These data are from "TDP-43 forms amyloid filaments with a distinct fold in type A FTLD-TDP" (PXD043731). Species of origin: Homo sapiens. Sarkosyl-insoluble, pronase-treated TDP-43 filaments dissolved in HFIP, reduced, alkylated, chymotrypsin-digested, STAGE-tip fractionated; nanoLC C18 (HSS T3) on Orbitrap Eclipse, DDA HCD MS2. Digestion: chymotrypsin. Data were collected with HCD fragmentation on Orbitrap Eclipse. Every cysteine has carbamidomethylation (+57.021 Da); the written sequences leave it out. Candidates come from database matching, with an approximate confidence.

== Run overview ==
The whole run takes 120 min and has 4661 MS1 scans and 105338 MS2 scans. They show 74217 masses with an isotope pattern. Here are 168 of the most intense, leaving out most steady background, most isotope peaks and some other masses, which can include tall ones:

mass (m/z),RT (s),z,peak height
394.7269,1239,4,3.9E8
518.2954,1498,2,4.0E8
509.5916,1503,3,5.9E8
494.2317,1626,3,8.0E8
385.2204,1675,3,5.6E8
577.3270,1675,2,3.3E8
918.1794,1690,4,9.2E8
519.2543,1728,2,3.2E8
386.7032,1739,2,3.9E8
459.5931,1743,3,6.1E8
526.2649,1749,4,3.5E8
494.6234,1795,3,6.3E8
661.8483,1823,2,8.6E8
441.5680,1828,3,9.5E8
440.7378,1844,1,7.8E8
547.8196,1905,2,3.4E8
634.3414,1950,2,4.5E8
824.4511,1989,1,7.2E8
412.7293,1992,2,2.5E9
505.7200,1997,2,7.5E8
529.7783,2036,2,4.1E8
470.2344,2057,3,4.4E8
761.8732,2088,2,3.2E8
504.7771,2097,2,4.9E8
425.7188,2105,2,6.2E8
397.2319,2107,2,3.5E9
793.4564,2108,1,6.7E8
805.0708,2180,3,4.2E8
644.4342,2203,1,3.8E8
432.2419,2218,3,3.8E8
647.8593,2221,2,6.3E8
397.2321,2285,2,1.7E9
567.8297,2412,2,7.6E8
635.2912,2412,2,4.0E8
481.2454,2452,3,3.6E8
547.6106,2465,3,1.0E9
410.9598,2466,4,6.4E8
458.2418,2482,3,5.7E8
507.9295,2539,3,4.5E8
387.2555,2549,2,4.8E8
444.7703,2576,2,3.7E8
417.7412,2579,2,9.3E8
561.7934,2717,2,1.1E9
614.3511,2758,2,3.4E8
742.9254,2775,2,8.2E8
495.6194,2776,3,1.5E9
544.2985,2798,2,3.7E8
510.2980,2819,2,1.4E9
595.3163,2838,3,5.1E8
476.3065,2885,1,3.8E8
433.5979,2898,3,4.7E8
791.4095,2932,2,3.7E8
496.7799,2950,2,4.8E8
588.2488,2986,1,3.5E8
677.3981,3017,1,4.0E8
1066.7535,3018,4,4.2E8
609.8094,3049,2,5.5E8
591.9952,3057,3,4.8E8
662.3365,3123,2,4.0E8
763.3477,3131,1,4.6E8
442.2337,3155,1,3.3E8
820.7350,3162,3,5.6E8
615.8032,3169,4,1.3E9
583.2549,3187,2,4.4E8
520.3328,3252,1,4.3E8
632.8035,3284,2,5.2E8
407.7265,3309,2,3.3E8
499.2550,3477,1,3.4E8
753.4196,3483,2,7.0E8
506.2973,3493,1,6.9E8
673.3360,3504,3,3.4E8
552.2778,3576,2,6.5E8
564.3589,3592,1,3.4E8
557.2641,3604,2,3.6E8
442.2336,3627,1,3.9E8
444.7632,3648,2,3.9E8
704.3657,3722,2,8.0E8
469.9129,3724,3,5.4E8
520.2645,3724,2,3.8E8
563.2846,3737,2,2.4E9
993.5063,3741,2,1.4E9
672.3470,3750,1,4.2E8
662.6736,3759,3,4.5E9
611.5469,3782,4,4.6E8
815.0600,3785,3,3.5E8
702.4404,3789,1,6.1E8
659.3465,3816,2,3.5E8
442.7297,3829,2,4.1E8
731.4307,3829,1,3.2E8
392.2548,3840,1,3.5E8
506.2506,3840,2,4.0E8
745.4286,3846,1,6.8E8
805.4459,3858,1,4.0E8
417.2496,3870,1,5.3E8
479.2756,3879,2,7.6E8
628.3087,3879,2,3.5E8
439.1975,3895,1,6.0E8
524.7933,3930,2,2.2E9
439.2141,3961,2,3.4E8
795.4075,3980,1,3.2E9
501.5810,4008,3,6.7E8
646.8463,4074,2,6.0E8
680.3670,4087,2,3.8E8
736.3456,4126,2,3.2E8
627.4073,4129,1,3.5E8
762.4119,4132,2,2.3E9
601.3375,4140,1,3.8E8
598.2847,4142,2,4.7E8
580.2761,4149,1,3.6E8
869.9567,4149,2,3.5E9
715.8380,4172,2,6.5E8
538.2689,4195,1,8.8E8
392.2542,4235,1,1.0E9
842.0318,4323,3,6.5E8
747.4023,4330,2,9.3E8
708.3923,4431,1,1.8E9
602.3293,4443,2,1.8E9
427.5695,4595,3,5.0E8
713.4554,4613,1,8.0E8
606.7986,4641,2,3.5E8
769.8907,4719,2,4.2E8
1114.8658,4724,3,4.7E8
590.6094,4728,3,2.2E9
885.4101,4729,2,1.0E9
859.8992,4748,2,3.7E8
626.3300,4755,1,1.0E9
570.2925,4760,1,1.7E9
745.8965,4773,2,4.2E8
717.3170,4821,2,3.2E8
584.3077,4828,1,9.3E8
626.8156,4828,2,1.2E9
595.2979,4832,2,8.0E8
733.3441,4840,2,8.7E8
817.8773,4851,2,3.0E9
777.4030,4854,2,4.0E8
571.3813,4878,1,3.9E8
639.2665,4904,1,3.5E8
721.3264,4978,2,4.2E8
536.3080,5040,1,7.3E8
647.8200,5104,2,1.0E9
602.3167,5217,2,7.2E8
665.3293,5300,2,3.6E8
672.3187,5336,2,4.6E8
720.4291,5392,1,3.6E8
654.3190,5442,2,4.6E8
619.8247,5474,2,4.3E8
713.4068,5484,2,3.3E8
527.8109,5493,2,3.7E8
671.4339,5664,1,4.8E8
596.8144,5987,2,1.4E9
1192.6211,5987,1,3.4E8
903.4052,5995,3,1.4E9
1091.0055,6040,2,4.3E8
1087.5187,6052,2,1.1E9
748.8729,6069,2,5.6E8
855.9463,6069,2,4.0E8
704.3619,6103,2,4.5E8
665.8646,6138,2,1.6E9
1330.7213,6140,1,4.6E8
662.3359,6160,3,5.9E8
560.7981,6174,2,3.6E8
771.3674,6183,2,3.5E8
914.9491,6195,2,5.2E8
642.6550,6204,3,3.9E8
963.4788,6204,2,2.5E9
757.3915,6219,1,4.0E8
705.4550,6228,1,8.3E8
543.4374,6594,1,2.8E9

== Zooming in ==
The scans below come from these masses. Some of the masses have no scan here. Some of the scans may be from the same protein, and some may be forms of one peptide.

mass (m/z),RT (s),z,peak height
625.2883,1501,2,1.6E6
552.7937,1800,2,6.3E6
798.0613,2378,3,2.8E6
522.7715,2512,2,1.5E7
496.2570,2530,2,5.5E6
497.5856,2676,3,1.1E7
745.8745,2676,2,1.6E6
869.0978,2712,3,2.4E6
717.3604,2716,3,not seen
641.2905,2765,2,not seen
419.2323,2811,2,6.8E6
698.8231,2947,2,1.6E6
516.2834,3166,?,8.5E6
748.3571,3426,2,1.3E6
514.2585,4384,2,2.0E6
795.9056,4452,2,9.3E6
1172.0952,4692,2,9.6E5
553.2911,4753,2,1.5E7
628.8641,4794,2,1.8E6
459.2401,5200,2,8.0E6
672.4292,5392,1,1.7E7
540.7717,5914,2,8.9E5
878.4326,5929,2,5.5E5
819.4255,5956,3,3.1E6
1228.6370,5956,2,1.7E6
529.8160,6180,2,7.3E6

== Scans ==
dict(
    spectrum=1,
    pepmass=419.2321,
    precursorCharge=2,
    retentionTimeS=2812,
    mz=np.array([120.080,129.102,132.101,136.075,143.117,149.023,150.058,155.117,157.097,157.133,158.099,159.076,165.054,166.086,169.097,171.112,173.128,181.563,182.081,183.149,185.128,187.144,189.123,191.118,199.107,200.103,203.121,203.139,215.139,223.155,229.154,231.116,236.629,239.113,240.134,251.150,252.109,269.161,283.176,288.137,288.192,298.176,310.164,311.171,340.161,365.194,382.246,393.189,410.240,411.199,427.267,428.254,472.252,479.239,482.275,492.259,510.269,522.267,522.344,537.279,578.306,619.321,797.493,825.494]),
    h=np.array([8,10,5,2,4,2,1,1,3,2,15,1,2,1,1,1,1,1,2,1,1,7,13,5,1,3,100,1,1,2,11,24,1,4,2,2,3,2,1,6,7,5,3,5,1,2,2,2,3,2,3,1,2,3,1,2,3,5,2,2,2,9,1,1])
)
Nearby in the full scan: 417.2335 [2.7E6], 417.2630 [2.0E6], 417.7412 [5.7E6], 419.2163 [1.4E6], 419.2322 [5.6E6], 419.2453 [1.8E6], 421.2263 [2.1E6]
Rank 1: no reliable match

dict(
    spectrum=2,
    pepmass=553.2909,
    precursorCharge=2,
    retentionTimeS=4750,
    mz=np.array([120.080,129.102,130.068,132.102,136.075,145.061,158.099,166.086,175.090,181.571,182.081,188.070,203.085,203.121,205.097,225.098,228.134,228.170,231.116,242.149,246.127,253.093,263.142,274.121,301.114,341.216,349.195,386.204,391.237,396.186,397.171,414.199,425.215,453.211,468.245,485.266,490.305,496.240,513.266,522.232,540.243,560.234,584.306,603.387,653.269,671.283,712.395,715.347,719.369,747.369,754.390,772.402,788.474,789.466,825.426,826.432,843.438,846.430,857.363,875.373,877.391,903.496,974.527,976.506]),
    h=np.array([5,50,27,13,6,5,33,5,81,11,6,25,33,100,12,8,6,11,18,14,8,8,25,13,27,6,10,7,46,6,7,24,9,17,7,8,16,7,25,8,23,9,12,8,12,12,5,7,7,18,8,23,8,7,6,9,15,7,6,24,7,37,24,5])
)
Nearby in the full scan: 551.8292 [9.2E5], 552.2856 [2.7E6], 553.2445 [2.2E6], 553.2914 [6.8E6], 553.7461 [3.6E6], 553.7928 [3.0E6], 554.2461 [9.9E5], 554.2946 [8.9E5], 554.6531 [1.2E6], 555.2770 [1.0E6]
Rank 1: MAN(+0.98)GQLVKML
Match confidence: confident, 98%
Could also be: none close
Fragment matches: [(132.102, "y1"), (263.142, "y2"), (391.237, "y3"), (490.305, "y4"), (603.387, "y5"), (788.474, "y7"), (903.496, "y8"), (974.527, "y9"), (203.085, "b2"), (715.347, "b7"), (843.438, "b8"), (825.426, "b8-H2O"), (175.090, "a2"), (301.114, "int(N(+0.98)GQ)"), (341.216, "int(QLV)"), (414.199, "int(N(+0.98)GQL)")]

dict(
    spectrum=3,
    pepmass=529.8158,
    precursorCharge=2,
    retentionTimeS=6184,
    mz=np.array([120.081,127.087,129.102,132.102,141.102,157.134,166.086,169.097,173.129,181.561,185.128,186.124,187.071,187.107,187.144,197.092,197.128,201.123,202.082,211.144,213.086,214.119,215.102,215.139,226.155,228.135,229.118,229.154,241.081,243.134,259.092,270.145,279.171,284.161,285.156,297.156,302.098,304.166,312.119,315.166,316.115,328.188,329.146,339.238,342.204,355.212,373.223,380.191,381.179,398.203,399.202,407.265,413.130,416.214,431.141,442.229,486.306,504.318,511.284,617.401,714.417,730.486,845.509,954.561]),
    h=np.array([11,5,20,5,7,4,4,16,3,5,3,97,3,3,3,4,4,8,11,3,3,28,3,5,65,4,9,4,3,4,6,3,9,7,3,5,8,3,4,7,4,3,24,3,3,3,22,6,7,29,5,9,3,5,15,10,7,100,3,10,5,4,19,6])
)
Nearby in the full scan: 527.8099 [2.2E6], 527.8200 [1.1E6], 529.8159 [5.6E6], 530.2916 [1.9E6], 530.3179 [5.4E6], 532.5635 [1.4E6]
Rank 1: NVDLIPKFL
Match confidence: confident, 99%
Could also be: none close
Fragment matches: [(132.102, "y1"), (279.171, "y2"), (407.265, "y3"), (504.318, "y4"), (617.401, "y5"), (730.486, "y6"), (845.509, "y7"), (214.119, "b2"), (329.146, "b3"), (442.229, "b4"), (486.306, "y4-H2O"), (197.092, "b2-NH3"), (312.119, "b3-NH3"), (186.124, "a2"), (187.107, "int(VD-CO)"), (201.123, "int(DL-CO)"), (211.144, "int(IP)"), (215.102, "int(VD)"), (226.155, "int(PK)"), (229.118, "int(DL)"), (328.188, "int(VDL)"), (339.238, "int(IPK)"), (342.204, "int(DLI)"), (373.223, "int(PKF)"), (120.081, "imm F")]

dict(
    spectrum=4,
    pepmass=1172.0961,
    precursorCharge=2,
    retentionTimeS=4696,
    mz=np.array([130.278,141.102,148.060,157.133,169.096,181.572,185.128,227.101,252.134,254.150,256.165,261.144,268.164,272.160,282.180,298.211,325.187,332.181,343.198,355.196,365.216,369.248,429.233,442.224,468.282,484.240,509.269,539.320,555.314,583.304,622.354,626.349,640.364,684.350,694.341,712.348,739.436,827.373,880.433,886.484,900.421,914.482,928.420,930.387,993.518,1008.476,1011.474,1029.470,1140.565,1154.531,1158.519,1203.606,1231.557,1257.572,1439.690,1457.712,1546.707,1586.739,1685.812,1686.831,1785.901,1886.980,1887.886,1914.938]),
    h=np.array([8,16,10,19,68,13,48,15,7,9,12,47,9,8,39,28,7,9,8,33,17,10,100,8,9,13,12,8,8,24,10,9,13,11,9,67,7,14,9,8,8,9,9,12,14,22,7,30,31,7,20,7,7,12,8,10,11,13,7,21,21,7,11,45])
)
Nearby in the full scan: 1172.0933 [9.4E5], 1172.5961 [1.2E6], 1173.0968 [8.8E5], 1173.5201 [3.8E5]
Rank 1: IAIASTTVETTDPEKEVEPALE
Match confidence: confident, 99%
Could also be: none close
Fragment matches: [(148.060, "y1"), (261.144, "y2"), (332.181, "y3"), (429.233, "y4"), (914.482, "y8"), (1140.565, "y10"), (1457.712, "y13"), (1586.739, "y14"), (1685.812, "y15"), (1887.886, "y17"), (185.128, "b2"), (298.211, "b3"), (369.248, "b4"), (886.484, "b9"), (1203.606, "b12"), (1686.831, "b16"), (1785.901, "b17"), (1914.938, "b18"), (1439.690, "y13-H2O"), (539.320, "b6-H2O"), (640.364, "b7-H2O"), (739.436, "b8-H2O"), (157.133, "a2"), (141.102, "int(PA-CO)"), (169.096, "int(PA)"), (227.101, "int(PE)"), (254.150, "int(IAS-H2O)"), (256.165, "int(AIA)"), (272.160, "int(IAS)"), (282.180, "int(PAL)"), (343.198, "int(AIAS)"), (355.196, "int(PEK)"), (484.240, "int(PEKE)"), (583.304, "int(PEKEV)"), (712.348, "int(PEKEVE)")]

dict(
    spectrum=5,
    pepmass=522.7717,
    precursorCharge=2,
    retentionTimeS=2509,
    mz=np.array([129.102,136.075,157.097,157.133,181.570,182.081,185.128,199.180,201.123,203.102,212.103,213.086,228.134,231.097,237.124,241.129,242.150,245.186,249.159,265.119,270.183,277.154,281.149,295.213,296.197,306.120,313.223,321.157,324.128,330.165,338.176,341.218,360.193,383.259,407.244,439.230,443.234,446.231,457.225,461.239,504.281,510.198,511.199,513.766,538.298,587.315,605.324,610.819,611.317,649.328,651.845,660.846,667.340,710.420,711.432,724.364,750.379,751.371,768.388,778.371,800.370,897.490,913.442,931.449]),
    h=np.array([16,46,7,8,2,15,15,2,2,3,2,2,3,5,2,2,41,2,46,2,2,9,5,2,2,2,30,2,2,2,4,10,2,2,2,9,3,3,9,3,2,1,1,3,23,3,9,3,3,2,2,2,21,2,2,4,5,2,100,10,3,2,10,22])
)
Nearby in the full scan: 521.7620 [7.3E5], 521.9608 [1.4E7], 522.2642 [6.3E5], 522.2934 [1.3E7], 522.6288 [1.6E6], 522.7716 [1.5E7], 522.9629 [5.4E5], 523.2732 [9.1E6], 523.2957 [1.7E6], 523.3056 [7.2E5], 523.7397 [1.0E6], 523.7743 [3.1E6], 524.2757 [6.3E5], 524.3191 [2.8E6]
Rank 1: LYTEVTRY
Match confidence: confident, 99%
Could also be: none close
Fragment matches: [(182.081, "y1"), (439.230, "y3"), (538.298, "y4"), (667.340, "y5"), (768.388, "y6"), (931.449, "y7"), (277.154, "b2"), (321.157, "y2-NH3"), (649.328, "y5-H2O"), (750.379, "y6-H2O"), (913.442, "y7-H2O"), (457.225, "y7-H2O 2+"), (360.193, "b3-H2O"), (249.159, "a2"), (513.766, "precursor-H2O 2+"), (201.123, "int(VT)"), (203.102, "int(TE-CO)"), (213.086, "int(TE-H2O)"), (231.097, "int(TE)"), (237.124, "int(YT-CO)"), (265.119, "int(YT)"), (330.165, "int(TEV)"), (136.075, "imm Y")]

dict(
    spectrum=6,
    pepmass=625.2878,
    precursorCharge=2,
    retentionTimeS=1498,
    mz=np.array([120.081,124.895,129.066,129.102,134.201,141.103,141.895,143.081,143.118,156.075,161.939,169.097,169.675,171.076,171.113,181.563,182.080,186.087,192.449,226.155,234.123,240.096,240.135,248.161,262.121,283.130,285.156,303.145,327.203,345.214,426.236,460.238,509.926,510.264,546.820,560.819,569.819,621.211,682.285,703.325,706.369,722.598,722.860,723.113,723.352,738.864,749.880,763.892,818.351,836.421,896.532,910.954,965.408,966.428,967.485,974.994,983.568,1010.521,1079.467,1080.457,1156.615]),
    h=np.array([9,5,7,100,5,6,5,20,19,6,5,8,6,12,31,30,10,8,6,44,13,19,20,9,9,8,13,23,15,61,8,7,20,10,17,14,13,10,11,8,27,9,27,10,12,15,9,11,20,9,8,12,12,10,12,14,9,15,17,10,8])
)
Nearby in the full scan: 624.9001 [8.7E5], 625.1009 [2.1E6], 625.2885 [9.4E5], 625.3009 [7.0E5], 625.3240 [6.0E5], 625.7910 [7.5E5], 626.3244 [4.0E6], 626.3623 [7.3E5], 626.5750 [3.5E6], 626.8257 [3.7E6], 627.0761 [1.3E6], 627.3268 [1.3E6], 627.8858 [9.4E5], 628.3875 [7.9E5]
Rank 1: VANFDENDPKT
Match confidence: confident, 99%
Could also be: none close
Fragment matches: [(248.161, "y2"), (345.214, "y3"), (460.238, "y4"), (703.325, "y6"), (818.351, "y7"), (1079.467, "y9"), (171.113, "b2"), (285.156, "b3"), (327.203, "y3-H2O"), (143.118, "a2"), (120.081, "imm F")]

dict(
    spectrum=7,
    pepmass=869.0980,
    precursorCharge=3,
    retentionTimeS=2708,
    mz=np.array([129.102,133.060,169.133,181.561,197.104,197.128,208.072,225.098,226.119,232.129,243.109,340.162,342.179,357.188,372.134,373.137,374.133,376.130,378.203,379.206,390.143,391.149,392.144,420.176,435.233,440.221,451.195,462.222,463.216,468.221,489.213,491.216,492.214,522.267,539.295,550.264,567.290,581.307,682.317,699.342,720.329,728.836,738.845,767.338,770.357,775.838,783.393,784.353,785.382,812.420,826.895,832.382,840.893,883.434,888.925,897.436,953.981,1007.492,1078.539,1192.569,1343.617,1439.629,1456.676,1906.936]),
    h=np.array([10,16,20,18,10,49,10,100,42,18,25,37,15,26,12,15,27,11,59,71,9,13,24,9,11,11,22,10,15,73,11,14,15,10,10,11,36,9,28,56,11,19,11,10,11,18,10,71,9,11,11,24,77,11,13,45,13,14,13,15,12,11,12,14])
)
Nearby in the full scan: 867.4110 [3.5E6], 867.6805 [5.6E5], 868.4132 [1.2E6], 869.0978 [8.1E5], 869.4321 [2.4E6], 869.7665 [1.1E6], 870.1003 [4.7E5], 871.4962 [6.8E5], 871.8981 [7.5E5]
Rank 1: SHPIKNTNDANSCQIIIPQNQVN
Match confidence: confident, 99%
Could also be: none close
Fragment matches: [(133.060, "y1"), (232.129, "y2"), (699.342, "y6"), (812.420, "y7"), (225.098, "b2"), (435.233, "b4"), (1007.492, "b9"), (1078.539, "b10"), (1192.569, "b11"), (1439.629, "b13"), (720.329, "b13 2+"), (784.353, "b14 2+"), (840.893, "b15 2+"), (897.436, "b16 2+"), (1906.936, "b17"), (953.981, "b17 2+"), (342.179, "y3-H2O"), (682.317, "y6-NH3"), (775.838, "b14-NH3 2+"), (832.382, "b15-NH3 2+"), (888.925, "b16-NH3 2+"), (197.104, "a2"), (226.119, "int(PQ)"), (243.109, "int(QN)"), (340.162, "int(PQN)"), (376.130, "int(SCQ)"), (468.221, "int(PQNQ)"), (489.213, "int(SCQI)"), (567.290, "int(PQNQV)")]

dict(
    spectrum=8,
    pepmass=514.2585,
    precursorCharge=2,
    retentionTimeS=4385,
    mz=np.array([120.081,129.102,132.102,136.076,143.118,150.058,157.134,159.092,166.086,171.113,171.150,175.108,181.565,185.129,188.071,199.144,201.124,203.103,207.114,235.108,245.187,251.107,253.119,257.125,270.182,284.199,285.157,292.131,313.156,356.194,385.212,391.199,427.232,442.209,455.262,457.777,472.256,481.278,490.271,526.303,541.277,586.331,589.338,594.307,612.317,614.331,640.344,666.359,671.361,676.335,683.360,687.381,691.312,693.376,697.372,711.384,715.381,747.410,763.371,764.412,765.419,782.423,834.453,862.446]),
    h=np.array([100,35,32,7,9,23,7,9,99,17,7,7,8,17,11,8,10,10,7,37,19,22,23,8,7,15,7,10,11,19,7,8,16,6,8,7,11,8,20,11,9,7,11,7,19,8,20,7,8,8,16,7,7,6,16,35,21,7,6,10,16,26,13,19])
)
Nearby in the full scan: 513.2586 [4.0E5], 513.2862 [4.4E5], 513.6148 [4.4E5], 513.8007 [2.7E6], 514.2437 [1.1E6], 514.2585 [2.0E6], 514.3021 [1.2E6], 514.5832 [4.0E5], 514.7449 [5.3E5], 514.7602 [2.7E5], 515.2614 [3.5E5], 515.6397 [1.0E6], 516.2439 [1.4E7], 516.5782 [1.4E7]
Rank 1: DFKVVEGSF
Match confidence: confident, 99%
Could also be: none close
Fragment matches: [(166.086, "y1"), (253.119, "y2"), (765.419, "y7"), (391.199, "b3"), (490.271, "b4"), (589.338, "b5"), (862.446, "b8"), (292.131, "y3-H2O"), (747.410, "y7-H2O"), (472.256, "b4-H2O"), (235.108, "a2"), (385.212, "int(VVEG)"), (120.081, "imm F")]

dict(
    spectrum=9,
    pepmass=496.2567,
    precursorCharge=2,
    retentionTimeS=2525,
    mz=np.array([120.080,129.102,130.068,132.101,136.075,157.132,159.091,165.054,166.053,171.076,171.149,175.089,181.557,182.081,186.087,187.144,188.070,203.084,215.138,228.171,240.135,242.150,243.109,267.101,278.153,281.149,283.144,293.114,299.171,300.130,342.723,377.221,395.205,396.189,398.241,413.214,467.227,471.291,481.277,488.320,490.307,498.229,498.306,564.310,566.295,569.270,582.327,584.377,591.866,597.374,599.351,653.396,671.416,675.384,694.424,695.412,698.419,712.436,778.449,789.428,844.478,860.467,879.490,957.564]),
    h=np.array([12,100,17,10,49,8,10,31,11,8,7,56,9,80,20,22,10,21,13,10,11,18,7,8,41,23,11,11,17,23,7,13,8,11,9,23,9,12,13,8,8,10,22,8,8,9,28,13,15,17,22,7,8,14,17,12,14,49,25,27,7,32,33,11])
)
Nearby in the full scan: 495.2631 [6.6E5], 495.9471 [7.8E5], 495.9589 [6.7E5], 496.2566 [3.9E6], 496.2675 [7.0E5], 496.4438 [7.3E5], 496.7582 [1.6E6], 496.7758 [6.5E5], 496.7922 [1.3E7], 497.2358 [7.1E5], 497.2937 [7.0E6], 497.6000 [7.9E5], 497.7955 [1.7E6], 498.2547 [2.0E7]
Relative to scan 2, the neutral mass is about 114.07 Da lighter. Shared peaks include scan 2's b2. Shifted by that mass: that scan's y8 to 789.428 (y7 here), y9 to 860.467 (y8 here).
Rank 1: MANGQLVKM
Match confidence: confident, 99%
Could also be: none close
Fragment matches: [(278.153, "y2"), (377.221, "y3"), (490.307, "y4"), (675.384, "y6"), (789.428, "y7"), (860.467, "y8"), (203.084, "b2"), (413.214, "b8-NH3 2+"), (175.089, "a2")]

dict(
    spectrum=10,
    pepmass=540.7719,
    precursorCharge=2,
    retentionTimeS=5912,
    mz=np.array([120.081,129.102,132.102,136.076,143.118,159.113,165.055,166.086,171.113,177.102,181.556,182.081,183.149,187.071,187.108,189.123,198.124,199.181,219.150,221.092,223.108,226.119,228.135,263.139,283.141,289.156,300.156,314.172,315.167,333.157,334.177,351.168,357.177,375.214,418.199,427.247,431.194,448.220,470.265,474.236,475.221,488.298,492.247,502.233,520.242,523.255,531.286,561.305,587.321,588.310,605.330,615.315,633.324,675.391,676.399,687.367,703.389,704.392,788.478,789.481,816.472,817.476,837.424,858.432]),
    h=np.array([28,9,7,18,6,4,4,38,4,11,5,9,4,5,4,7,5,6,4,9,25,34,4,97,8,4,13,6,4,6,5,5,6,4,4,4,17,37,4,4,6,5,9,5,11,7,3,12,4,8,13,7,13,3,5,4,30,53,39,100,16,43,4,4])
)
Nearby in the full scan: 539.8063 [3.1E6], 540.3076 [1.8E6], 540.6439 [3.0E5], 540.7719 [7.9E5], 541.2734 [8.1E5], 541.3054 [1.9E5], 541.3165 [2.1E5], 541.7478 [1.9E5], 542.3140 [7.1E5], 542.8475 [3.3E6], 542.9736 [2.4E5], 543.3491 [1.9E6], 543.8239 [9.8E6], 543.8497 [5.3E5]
Rank 1: YGLGELPQGF
Match confidence: confident, 99%
Could also be: none close
Fragment matches: [(166.086, "y1"), (223.108, "y2"), (351.168, "y3"), (448.220, "y4"), (561.305, "y5"), (221.092, "b2"), (334.177, "b3"), (520.242, "b5"), (633.324, "b6"), (858.432, "b8"), (333.157, "y3-H2O"), (431.194, "y4-NH3"), (502.233, "b5-H2O"), (615.315, "b6-H2O"), (492.247, "a5"), (605.330, "a6"), (228.135, "int(GLG)"), (283.141, "int(PQG)"), (300.156, "int(LGE)"), (357.177, "int(GLGE)"), (120.081, "imm F"), (136.076, "imm Y")]

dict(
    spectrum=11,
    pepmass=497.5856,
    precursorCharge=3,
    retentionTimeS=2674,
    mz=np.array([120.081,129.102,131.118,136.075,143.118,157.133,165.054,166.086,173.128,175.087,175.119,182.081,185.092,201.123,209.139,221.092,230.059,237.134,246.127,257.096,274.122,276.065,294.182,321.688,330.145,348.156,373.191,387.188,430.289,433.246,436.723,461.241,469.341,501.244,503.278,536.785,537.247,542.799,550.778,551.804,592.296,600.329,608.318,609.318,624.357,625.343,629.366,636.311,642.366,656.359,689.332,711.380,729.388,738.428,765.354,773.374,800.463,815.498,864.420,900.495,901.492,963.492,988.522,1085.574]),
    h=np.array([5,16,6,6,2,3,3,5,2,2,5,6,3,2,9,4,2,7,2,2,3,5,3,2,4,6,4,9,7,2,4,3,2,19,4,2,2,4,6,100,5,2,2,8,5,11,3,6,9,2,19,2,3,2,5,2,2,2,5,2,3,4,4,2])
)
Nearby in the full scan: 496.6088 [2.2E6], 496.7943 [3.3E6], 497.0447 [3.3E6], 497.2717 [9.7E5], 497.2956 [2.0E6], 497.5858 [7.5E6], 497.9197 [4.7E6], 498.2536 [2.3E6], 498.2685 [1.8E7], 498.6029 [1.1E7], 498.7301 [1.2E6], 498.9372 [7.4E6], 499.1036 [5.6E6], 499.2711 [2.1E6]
Rank 1: ICDPSYIPDRVR
Match confidence: confident, 99%
Could also be: none close
Fragment matches: [(175.119, "y1"), (430.289, "y3"), (642.366, "y5"), (321.688, "y5 2+"), (503.278, "y8 2+"), (551.804, "y9 2+"), (609.318, "y10 2+"), (689.332, "y11 2+"), (274.122, "b2"), (624.357, "y5-H2O"), (625.343, "y5-NH3"), (738.428, "y6-NH3"), (901.492, "y7-NH3"), (988.522, "y8-NH3"), (1085.574, "y9-NH3"), (542.799, "y9-H2O 2+"), (246.127, "a2"), (185.092, "int(PS)"), (276.065, "int(CD)"), (330.145, "int(PSY-H2O)"), (348.156, "int(PSY)"), (461.241, "int(PSYI)"), (136.075, "imm Y")]

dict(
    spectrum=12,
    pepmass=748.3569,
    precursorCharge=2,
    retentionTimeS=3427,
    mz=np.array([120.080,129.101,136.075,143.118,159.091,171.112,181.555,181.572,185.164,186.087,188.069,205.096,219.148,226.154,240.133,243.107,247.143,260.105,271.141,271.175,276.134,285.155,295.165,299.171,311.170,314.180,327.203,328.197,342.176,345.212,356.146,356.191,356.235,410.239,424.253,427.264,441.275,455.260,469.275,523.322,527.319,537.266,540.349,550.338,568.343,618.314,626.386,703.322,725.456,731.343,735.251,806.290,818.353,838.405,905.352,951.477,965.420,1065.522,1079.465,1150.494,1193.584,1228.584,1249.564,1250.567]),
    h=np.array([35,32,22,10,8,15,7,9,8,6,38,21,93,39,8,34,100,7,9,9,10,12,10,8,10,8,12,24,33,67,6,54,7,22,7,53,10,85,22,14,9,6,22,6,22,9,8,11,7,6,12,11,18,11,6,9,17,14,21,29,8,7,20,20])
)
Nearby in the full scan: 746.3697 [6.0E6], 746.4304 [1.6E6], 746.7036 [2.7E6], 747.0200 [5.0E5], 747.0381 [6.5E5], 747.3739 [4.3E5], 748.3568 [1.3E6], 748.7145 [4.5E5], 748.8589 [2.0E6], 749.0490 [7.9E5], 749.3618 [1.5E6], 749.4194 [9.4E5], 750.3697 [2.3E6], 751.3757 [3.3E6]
Compared with scan 6, the neutral mass is about 246.14 Da heavier. Shared peaks include scan 6's y3, y6, y7 and y9.
Rank 1: VFVANFDENDPKT
Match confidence: confident, 99%
Could also be: none close
Fragment matches: [(345.212, "y3"), (703.322, "y6"), (818.353, "y7"), (965.420, "y8"), (1079.465, "y9"), (1150.494, "y10"), (1249.564, "y11"), (247.143, "b2"), (327.203, "y3-H2O"), (328.197, "b3-H2O"), (219.148, "a2"), (285.155, "int(VAN)"), (120.080, "imm F"), (1250.567, "y11 13C")]

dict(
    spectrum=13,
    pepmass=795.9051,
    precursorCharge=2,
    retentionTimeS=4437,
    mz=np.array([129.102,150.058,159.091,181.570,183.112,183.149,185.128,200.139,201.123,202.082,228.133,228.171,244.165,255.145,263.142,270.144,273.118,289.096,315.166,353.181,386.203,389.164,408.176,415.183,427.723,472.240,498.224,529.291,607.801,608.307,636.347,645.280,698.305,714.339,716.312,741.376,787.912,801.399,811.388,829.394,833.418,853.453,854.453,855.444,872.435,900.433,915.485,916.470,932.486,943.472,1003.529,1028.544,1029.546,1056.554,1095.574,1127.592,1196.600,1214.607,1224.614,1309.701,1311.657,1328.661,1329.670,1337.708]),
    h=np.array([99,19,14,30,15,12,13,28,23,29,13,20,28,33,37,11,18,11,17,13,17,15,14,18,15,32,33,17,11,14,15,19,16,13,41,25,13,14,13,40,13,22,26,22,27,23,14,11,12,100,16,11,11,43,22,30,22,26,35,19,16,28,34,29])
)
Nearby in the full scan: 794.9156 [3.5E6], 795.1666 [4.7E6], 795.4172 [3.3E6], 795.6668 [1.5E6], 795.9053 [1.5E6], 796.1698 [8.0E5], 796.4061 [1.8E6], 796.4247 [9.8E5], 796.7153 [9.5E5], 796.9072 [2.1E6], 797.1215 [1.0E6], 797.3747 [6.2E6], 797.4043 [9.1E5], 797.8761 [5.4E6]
Rank 1: KVPSTETEALASNLM
Match confidence: confident, 99%
Could also be: none close
Fragment matches: [(150.058, "y1"), (263.142, "y2"), (228.171, "b2"), (872.435, "b8"), (943.472, "b9"), (472.240, "b9 2+"), (1056.554, "b10"), (1127.592, "b11"), (1328.661, "b13"), (273.118, "int(ASN)"), (315.166, "int(SNL)"), (386.203, "int(LASN)"), (415.183, "int(PSTE)"), (1329.670, "b13 13C")]

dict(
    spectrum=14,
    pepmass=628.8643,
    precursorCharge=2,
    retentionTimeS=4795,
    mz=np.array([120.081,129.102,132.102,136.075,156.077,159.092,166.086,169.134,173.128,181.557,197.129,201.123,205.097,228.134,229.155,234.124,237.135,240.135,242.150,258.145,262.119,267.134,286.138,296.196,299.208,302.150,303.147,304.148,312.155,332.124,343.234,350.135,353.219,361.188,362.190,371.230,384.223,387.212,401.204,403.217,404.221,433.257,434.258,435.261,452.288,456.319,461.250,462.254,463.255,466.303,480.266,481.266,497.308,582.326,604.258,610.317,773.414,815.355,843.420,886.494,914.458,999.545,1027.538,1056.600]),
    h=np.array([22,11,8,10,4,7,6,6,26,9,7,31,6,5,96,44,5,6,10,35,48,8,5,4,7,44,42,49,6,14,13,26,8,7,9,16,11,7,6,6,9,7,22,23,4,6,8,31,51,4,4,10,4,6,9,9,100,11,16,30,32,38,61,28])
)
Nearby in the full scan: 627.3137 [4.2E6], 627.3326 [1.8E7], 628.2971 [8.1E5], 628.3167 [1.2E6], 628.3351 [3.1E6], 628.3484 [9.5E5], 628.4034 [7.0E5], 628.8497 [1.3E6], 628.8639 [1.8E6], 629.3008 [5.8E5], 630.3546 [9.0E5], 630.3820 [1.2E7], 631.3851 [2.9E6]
Rank 1: SLGLLPERSATL
Match confidence: fairly confident, 90%
Could also be: none close
Fragment matches: [(132.102, "y1"), (773.414, "y7"), (387.212, "y7 2+"), (886.494, "y8"), (1056.600, "y10"), (201.123, "b2"), (258.145, "b3"), (371.230, "b4"), (240.135, "b3-H2O"), (353.219, "b4-H2O"), (466.303, "b5-H2O"), (173.128, "a2"), (343.234, "a4")]

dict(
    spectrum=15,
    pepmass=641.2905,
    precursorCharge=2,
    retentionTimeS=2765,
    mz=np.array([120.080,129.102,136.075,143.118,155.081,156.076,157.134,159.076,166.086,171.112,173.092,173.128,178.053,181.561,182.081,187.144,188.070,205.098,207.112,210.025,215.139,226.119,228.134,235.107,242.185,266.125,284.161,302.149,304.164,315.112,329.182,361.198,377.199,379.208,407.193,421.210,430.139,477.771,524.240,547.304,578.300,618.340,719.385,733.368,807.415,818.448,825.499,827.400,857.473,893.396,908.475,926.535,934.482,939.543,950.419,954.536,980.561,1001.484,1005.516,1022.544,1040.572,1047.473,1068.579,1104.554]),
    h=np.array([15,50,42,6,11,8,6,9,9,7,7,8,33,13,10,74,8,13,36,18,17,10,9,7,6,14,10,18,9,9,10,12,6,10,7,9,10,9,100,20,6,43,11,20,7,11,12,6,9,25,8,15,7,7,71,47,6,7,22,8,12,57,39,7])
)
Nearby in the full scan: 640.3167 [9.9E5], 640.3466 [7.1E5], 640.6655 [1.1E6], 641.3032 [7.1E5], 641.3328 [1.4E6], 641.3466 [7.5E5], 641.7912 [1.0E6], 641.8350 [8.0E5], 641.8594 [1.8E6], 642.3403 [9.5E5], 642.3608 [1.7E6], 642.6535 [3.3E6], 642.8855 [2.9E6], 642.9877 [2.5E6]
Rank 1: AYPGCDAGIRAM
Match confidence: confident, 99%
Could also be: none close
Fragment matches: [(377.199, "y3"), (547.304, "y5"), (618.340, "y6"), (733.368, "y7"), (893.396, "y8"), (950.419, "y9"), (1047.473, "y10"), (524.240, "y10 2+"), (235.107, "b2"), (207.112, "a2"), (304.164, "a3"), (315.112, "int(PGC)"), (430.139, "int(PGCD)"), (136.075, "imm Y")]

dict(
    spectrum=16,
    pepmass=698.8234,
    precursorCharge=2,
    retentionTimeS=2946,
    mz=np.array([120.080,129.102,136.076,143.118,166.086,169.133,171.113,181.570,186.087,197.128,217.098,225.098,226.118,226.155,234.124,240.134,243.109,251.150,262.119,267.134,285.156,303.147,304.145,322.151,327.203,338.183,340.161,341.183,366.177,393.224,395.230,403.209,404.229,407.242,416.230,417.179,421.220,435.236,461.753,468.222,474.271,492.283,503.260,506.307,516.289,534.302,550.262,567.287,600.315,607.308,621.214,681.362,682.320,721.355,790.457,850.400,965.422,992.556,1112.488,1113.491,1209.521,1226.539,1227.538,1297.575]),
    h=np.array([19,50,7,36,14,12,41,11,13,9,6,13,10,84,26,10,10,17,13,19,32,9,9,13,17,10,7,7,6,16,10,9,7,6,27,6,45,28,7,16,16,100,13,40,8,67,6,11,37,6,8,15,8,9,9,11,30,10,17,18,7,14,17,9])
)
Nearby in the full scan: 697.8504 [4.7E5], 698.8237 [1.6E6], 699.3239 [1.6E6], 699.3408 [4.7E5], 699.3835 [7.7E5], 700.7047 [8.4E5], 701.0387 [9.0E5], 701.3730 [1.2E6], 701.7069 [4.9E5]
Compared with scan 6, the neutral mass is about 147.07 Da heavier. The peaks in common include scan 6's b2 and b3. Moved by the same mass: that scan's y2 to 395.230 (y3 here), y3 to 492.283 (y4 here), y4 to 607.308 (y5 here), y6 to 850.400 (y7 here), y7 to 965.422 (y8 here).
Rank 1: VANFDENDPKTF
Match confidence: confident, 99%
Could also be: none close
Fragment matches: [(166.086, "y1"), (267.134, "y2"), (395.230, "y3"), (492.283, "y4"), (607.308, "y5"), (721.355, "y6"), (850.400, "y7"), (965.422, "y8"), (1112.488, "y9"), (1226.539, "y10"), (1297.575, "y11"), (171.113, "b2"), (285.156, "b3"), (474.271, "y4-H2O"), (1209.521, "y10-NH3"), (1113.491, "b10-NH3"), (143.118, "a2"), (327.203, "int(PKT)"), (341.183, "int(DPK)"), (120.080, "imm F"), (1227.538, "y10 13C")]

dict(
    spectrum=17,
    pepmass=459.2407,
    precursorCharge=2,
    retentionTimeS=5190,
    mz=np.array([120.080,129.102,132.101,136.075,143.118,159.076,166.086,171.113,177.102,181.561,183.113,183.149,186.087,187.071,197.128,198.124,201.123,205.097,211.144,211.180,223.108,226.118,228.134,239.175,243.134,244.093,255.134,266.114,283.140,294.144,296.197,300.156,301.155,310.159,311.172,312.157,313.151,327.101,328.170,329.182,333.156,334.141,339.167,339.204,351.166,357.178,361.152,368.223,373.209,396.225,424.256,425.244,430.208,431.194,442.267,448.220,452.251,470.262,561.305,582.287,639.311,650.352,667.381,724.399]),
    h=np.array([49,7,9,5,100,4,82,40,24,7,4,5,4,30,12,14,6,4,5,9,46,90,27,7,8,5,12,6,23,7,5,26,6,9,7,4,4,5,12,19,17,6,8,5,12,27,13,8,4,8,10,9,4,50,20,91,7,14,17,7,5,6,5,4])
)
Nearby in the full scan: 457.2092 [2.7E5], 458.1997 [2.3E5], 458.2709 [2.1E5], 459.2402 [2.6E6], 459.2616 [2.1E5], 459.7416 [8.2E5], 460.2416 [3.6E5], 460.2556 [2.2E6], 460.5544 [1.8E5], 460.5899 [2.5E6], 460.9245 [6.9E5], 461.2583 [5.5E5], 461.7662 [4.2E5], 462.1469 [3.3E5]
Against scan 10, this peptide measures about 163.06 Da lighter. Shared peaks include scan 10's y1, y2, y3, y4 and y5. Moved by the same mass: scan 10's b3 to 171.113 (b2 here), b5 to 357.178 (b4 here), b6 to 470.262 (b5 here).
Rank 1: GLGELPQGF
Match confidence: confident, 99%
Could also be: none close
Fragment matches: [(166.086, "y1"), (223.108, "y2"), (351.166, "y3"), (448.220, "y4"), (561.305, "y5"), (171.113, "b2"), (228.134, "b3"), (357.178, "b4"), (470.262, "b5"), (205.097, "y2-H2O"), (333.156, "y3-H2O"), (334.141, "y3-NH3"), (430.208, "y4-H2O"), (431.194, "y4-NH3"), (339.167, "b4-H2O"), (452.251, "b5-H2O"), (143.118, "a2"), (329.182, "a4"), (442.267, "a5"), (159.076, "int(GE-CO)"), (183.149, "int(LP-CO)"), (186.087, "int(QG)"), (187.071, "int(GE)"), (198.124, "int(PQ-CO)"), (211.144, "int(LP)"), (226.118, "int(PQ)"), (243.134, "int(EL)"), (283.140, "int(PQG)"), (300.156, "int(LGE)"), (339.204, "int(LPQ)"), (396.225, "int(LPQG)"), (120.080, "imm F")]

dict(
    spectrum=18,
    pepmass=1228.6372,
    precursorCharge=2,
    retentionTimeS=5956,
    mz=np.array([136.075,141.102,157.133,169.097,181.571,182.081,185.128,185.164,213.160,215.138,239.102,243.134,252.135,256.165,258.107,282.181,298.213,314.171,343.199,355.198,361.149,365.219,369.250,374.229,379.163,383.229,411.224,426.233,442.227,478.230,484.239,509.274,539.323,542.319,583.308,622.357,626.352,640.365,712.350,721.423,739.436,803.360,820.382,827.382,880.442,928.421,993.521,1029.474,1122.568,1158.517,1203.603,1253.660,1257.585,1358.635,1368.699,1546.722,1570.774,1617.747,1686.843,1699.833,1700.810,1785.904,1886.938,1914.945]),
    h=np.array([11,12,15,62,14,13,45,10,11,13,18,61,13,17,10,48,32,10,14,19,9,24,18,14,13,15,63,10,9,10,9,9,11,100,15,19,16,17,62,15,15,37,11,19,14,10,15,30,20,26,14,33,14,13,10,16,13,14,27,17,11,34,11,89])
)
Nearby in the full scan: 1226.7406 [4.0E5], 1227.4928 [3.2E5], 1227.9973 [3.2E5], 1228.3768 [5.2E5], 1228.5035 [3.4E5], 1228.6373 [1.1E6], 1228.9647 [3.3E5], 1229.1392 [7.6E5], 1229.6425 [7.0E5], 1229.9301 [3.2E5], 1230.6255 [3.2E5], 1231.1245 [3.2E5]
Compared with scan 4, the neutral mass is about 113.08 Da heavier. Shared peaks include scan 4's b2, b3, b4, b12, b16, b17 and b18. Shifted by that mass: scan 4's y2 to 374.229 (y3 here), y4 to 542.319 (y5 here), y10 to 1253.660 (y11 here), y13 to 1570.774 (y14 here), y14 to 1699.833 (y15 here).
Rank 1: IAIASTTVETTDPEKEVEPALEL
Match confidence: confident, 99%
Could also be: none close
Fragment matches: [(374.229, "y3"), (542.319, "y5"), (1253.660, "y11"), (1368.699, "y12"), (1570.774, "y14"), (1699.833, "y15"), (185.128, "b2"), (298.213, "b3"), (369.250, "b4"), (1203.603, "b12"), (1686.843, "b16"), (1785.904, "b17"), (1914.945, "b18"), (243.134, "y2-H2O"), (539.323, "b6-H2O"), (640.365, "b7-H2O"), (739.436, "b8-H2O"), (157.133, "a2"), (256.165, "int(AIA)"), (282.181, "int(PAL)"), (314.171, "int(ALE)"), (343.199, "int(AIAS)"), (355.198, "int(PEK)"), (411.224, "int(EPAL)"), (484.239, "int(PEKE)"), (583.308, "int(PEKEV)"), (712.350, "int(PEKEVE)")]

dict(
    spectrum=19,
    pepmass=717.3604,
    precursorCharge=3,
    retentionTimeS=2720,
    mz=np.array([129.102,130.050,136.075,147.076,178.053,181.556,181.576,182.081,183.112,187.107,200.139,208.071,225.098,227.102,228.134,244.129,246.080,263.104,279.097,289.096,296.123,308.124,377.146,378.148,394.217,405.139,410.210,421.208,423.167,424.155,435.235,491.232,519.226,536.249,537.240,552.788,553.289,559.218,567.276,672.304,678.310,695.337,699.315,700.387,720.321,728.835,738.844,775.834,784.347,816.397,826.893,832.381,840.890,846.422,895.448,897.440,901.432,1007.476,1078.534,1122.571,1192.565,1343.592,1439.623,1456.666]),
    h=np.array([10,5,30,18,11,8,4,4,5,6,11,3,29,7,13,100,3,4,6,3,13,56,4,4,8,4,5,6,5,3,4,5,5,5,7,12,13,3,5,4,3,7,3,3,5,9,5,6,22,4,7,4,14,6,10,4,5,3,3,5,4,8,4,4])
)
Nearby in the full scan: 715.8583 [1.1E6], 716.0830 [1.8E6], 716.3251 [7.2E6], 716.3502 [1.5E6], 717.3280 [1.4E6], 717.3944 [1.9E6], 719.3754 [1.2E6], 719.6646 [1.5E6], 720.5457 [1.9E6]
Compared with scan 7, the neutral mass is about 455.21 Da lighter. The peaks in common include that scan's b9, b10, b11, b13, b13 2+, b14 2+, b15 2+ and b16 2+. Moved by the same mass: scan 7's y6 to 244.129 (y2 here).
Rank 1: SHPIKNTNDANSCQIIIPQ
Match confidence: confident, 99%
Could also be: none close
Fragment matches: [(147.076, "y1"), (244.129, "y2"), (225.098, "b2"), (435.235, "b4"), (1007.476, "b9"), (1078.534, "b10"), (1192.565, "b11"), (1439.623, "b13"), (720.321, "b13 2+"), (784.347, "b14 2+"), (840.890, "b15 2+"), (897.440, "b16 2+"), (130.050, "y1-NH3"), (227.102, "y2-NH3"), (1456.666, "y13-NH3"), (775.834, "b14-NH3 2+"), (832.381, "b15-NH3 2+")]

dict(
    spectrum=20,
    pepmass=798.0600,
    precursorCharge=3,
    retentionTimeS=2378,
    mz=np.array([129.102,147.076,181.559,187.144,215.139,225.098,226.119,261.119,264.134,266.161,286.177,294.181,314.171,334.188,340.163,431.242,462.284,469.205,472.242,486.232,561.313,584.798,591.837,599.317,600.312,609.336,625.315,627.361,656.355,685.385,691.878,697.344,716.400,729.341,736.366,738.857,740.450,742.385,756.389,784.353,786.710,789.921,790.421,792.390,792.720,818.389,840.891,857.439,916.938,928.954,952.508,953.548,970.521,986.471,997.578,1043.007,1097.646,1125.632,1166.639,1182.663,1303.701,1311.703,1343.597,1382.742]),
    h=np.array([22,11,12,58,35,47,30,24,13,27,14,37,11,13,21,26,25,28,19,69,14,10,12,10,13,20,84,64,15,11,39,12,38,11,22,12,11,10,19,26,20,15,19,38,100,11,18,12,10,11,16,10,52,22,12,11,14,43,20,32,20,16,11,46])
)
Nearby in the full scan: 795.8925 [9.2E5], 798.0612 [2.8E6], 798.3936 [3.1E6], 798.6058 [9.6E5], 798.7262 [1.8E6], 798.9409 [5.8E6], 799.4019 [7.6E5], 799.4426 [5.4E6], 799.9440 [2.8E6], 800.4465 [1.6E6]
Against scan 7, the neutral mass is about 213.11 Da lighter. The peaks in common include scan 7's b2, b14 2+ and b15 2+. Moved by the same mass: scan 7's y6 to 486.232 (y4 here), y7 to 599.317 (y5 here).
Rank 1: SHPIKNTNDANSCQIIIPQNQ
Match confidence: fairly confident, 90%
Could also be: none close
Fragment matches: [(147.076, "y1"), (261.119, "y2"), (486.232, "y4"), (599.317, "y5"), (953.548, "y8"), (225.098, "b2"), (784.353, "b14 2+"), (840.891, "b15 2+"), (469.205, "y4-NH3"), (792.390, "precursor-NH3 3+"), (792.720, "precursor-NH3 3+ 13C")]

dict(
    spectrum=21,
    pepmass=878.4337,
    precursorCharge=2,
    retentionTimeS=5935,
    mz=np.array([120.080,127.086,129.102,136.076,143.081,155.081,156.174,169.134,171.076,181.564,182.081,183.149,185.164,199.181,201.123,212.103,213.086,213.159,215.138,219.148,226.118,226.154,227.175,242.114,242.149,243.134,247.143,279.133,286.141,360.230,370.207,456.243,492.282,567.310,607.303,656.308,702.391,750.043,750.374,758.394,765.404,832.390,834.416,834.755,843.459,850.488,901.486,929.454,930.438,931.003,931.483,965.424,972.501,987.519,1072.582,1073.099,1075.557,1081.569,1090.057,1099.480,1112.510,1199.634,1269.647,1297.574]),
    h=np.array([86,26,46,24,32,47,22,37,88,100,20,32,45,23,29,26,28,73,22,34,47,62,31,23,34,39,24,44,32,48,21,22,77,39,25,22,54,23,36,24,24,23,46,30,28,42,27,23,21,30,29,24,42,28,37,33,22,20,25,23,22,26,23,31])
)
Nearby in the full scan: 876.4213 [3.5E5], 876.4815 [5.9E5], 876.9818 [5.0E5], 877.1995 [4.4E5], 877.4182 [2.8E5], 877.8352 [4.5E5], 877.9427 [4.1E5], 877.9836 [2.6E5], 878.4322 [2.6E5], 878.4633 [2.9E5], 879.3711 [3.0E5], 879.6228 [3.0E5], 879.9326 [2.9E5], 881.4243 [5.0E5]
Against scan 16, this peptide measures about 359.22 Da heavier. Recurring here: scan 16's y4, y5, y8, y9 and y11.
Rank 1: LVFVANFDENDPKTF
Match confidence: confident, 99%
Could also be: none close
Fragment matches: [(492.282, "y4"), (607.303, "y5"), (965.424, "y8"), (1112.510, "y9"), (1297.574, "y11"), (213.159, "b2"), (360.230, "b3"), (832.390, "y7-H2O"), (185.164, "a2"), (120.080, "imm F")]

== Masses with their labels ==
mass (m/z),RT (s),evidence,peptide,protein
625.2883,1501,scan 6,VANFDENDPKT,GDI1
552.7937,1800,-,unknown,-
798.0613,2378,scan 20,SHPIKNTNDANSCQIIIPQNQ,GDI1 (or a close relative)
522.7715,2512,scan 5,LYTEVTRY,GDI1 (or a close relative)
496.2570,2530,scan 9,MANGQLVKM,GDI1 (or a close relative)
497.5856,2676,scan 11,ICDPSYIPDRVR,GDI1
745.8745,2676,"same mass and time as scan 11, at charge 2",ICDPSYIPDRVR,GDI1
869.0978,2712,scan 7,SHPIKNTNDANSCQIIIPQNQVN,GDI1 (or a close relative)
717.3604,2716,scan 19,SHPIKNTNDANSCQIIIPQ,GDI1 (or a close relative)
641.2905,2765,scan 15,AYPGCDAGIRAM,LRBA
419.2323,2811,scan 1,unknown,-
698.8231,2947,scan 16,VANFDENDPKTF,GDI1
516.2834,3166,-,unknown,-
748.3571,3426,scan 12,VFVANFDENDPKT,GDI1
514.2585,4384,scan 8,DFKVVEGSF,GDI1
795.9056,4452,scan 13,KVPSTETEALASNLM,GDI1
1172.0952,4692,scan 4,IAIASTTVETTDPEKEVEPALE,GDI1
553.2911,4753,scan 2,MAN(+0.98)GQLVKML,GDI1 (or a close relative)
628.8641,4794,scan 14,SLGLLPERSATL,FAM171A1
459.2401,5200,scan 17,GLGELPQGF,GDI1 (or a close relative)
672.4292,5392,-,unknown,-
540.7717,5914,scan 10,YGLGELPQGF,GDI1 (or a close relative)
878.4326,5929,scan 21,LVFVANFDENDPKTF,GDI1
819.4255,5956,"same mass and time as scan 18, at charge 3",IAIASTTVETTDPEKEVEPALEL,GDI1
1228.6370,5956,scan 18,IAIASTTVETTDPEKEVEPALEL,GDI1
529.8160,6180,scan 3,NVDLIPKFL,GDI1 (or a close relative)

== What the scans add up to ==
- Scans 2, 3, 4, 5, 6, 7, 8, 9, 10, 11, 12, 13, 16, 17, 18, 19, 20 and 21: 18 peptides of Rab GDP dissociation inhibitor alpha (GDI1, P31150). These scans cover residues 73-99, 101-109, 118-132, 144-158, 229-238, 281-292, 305-327 and 350-372 of its 447 residues. 9 of the peptides could also come from a close relative.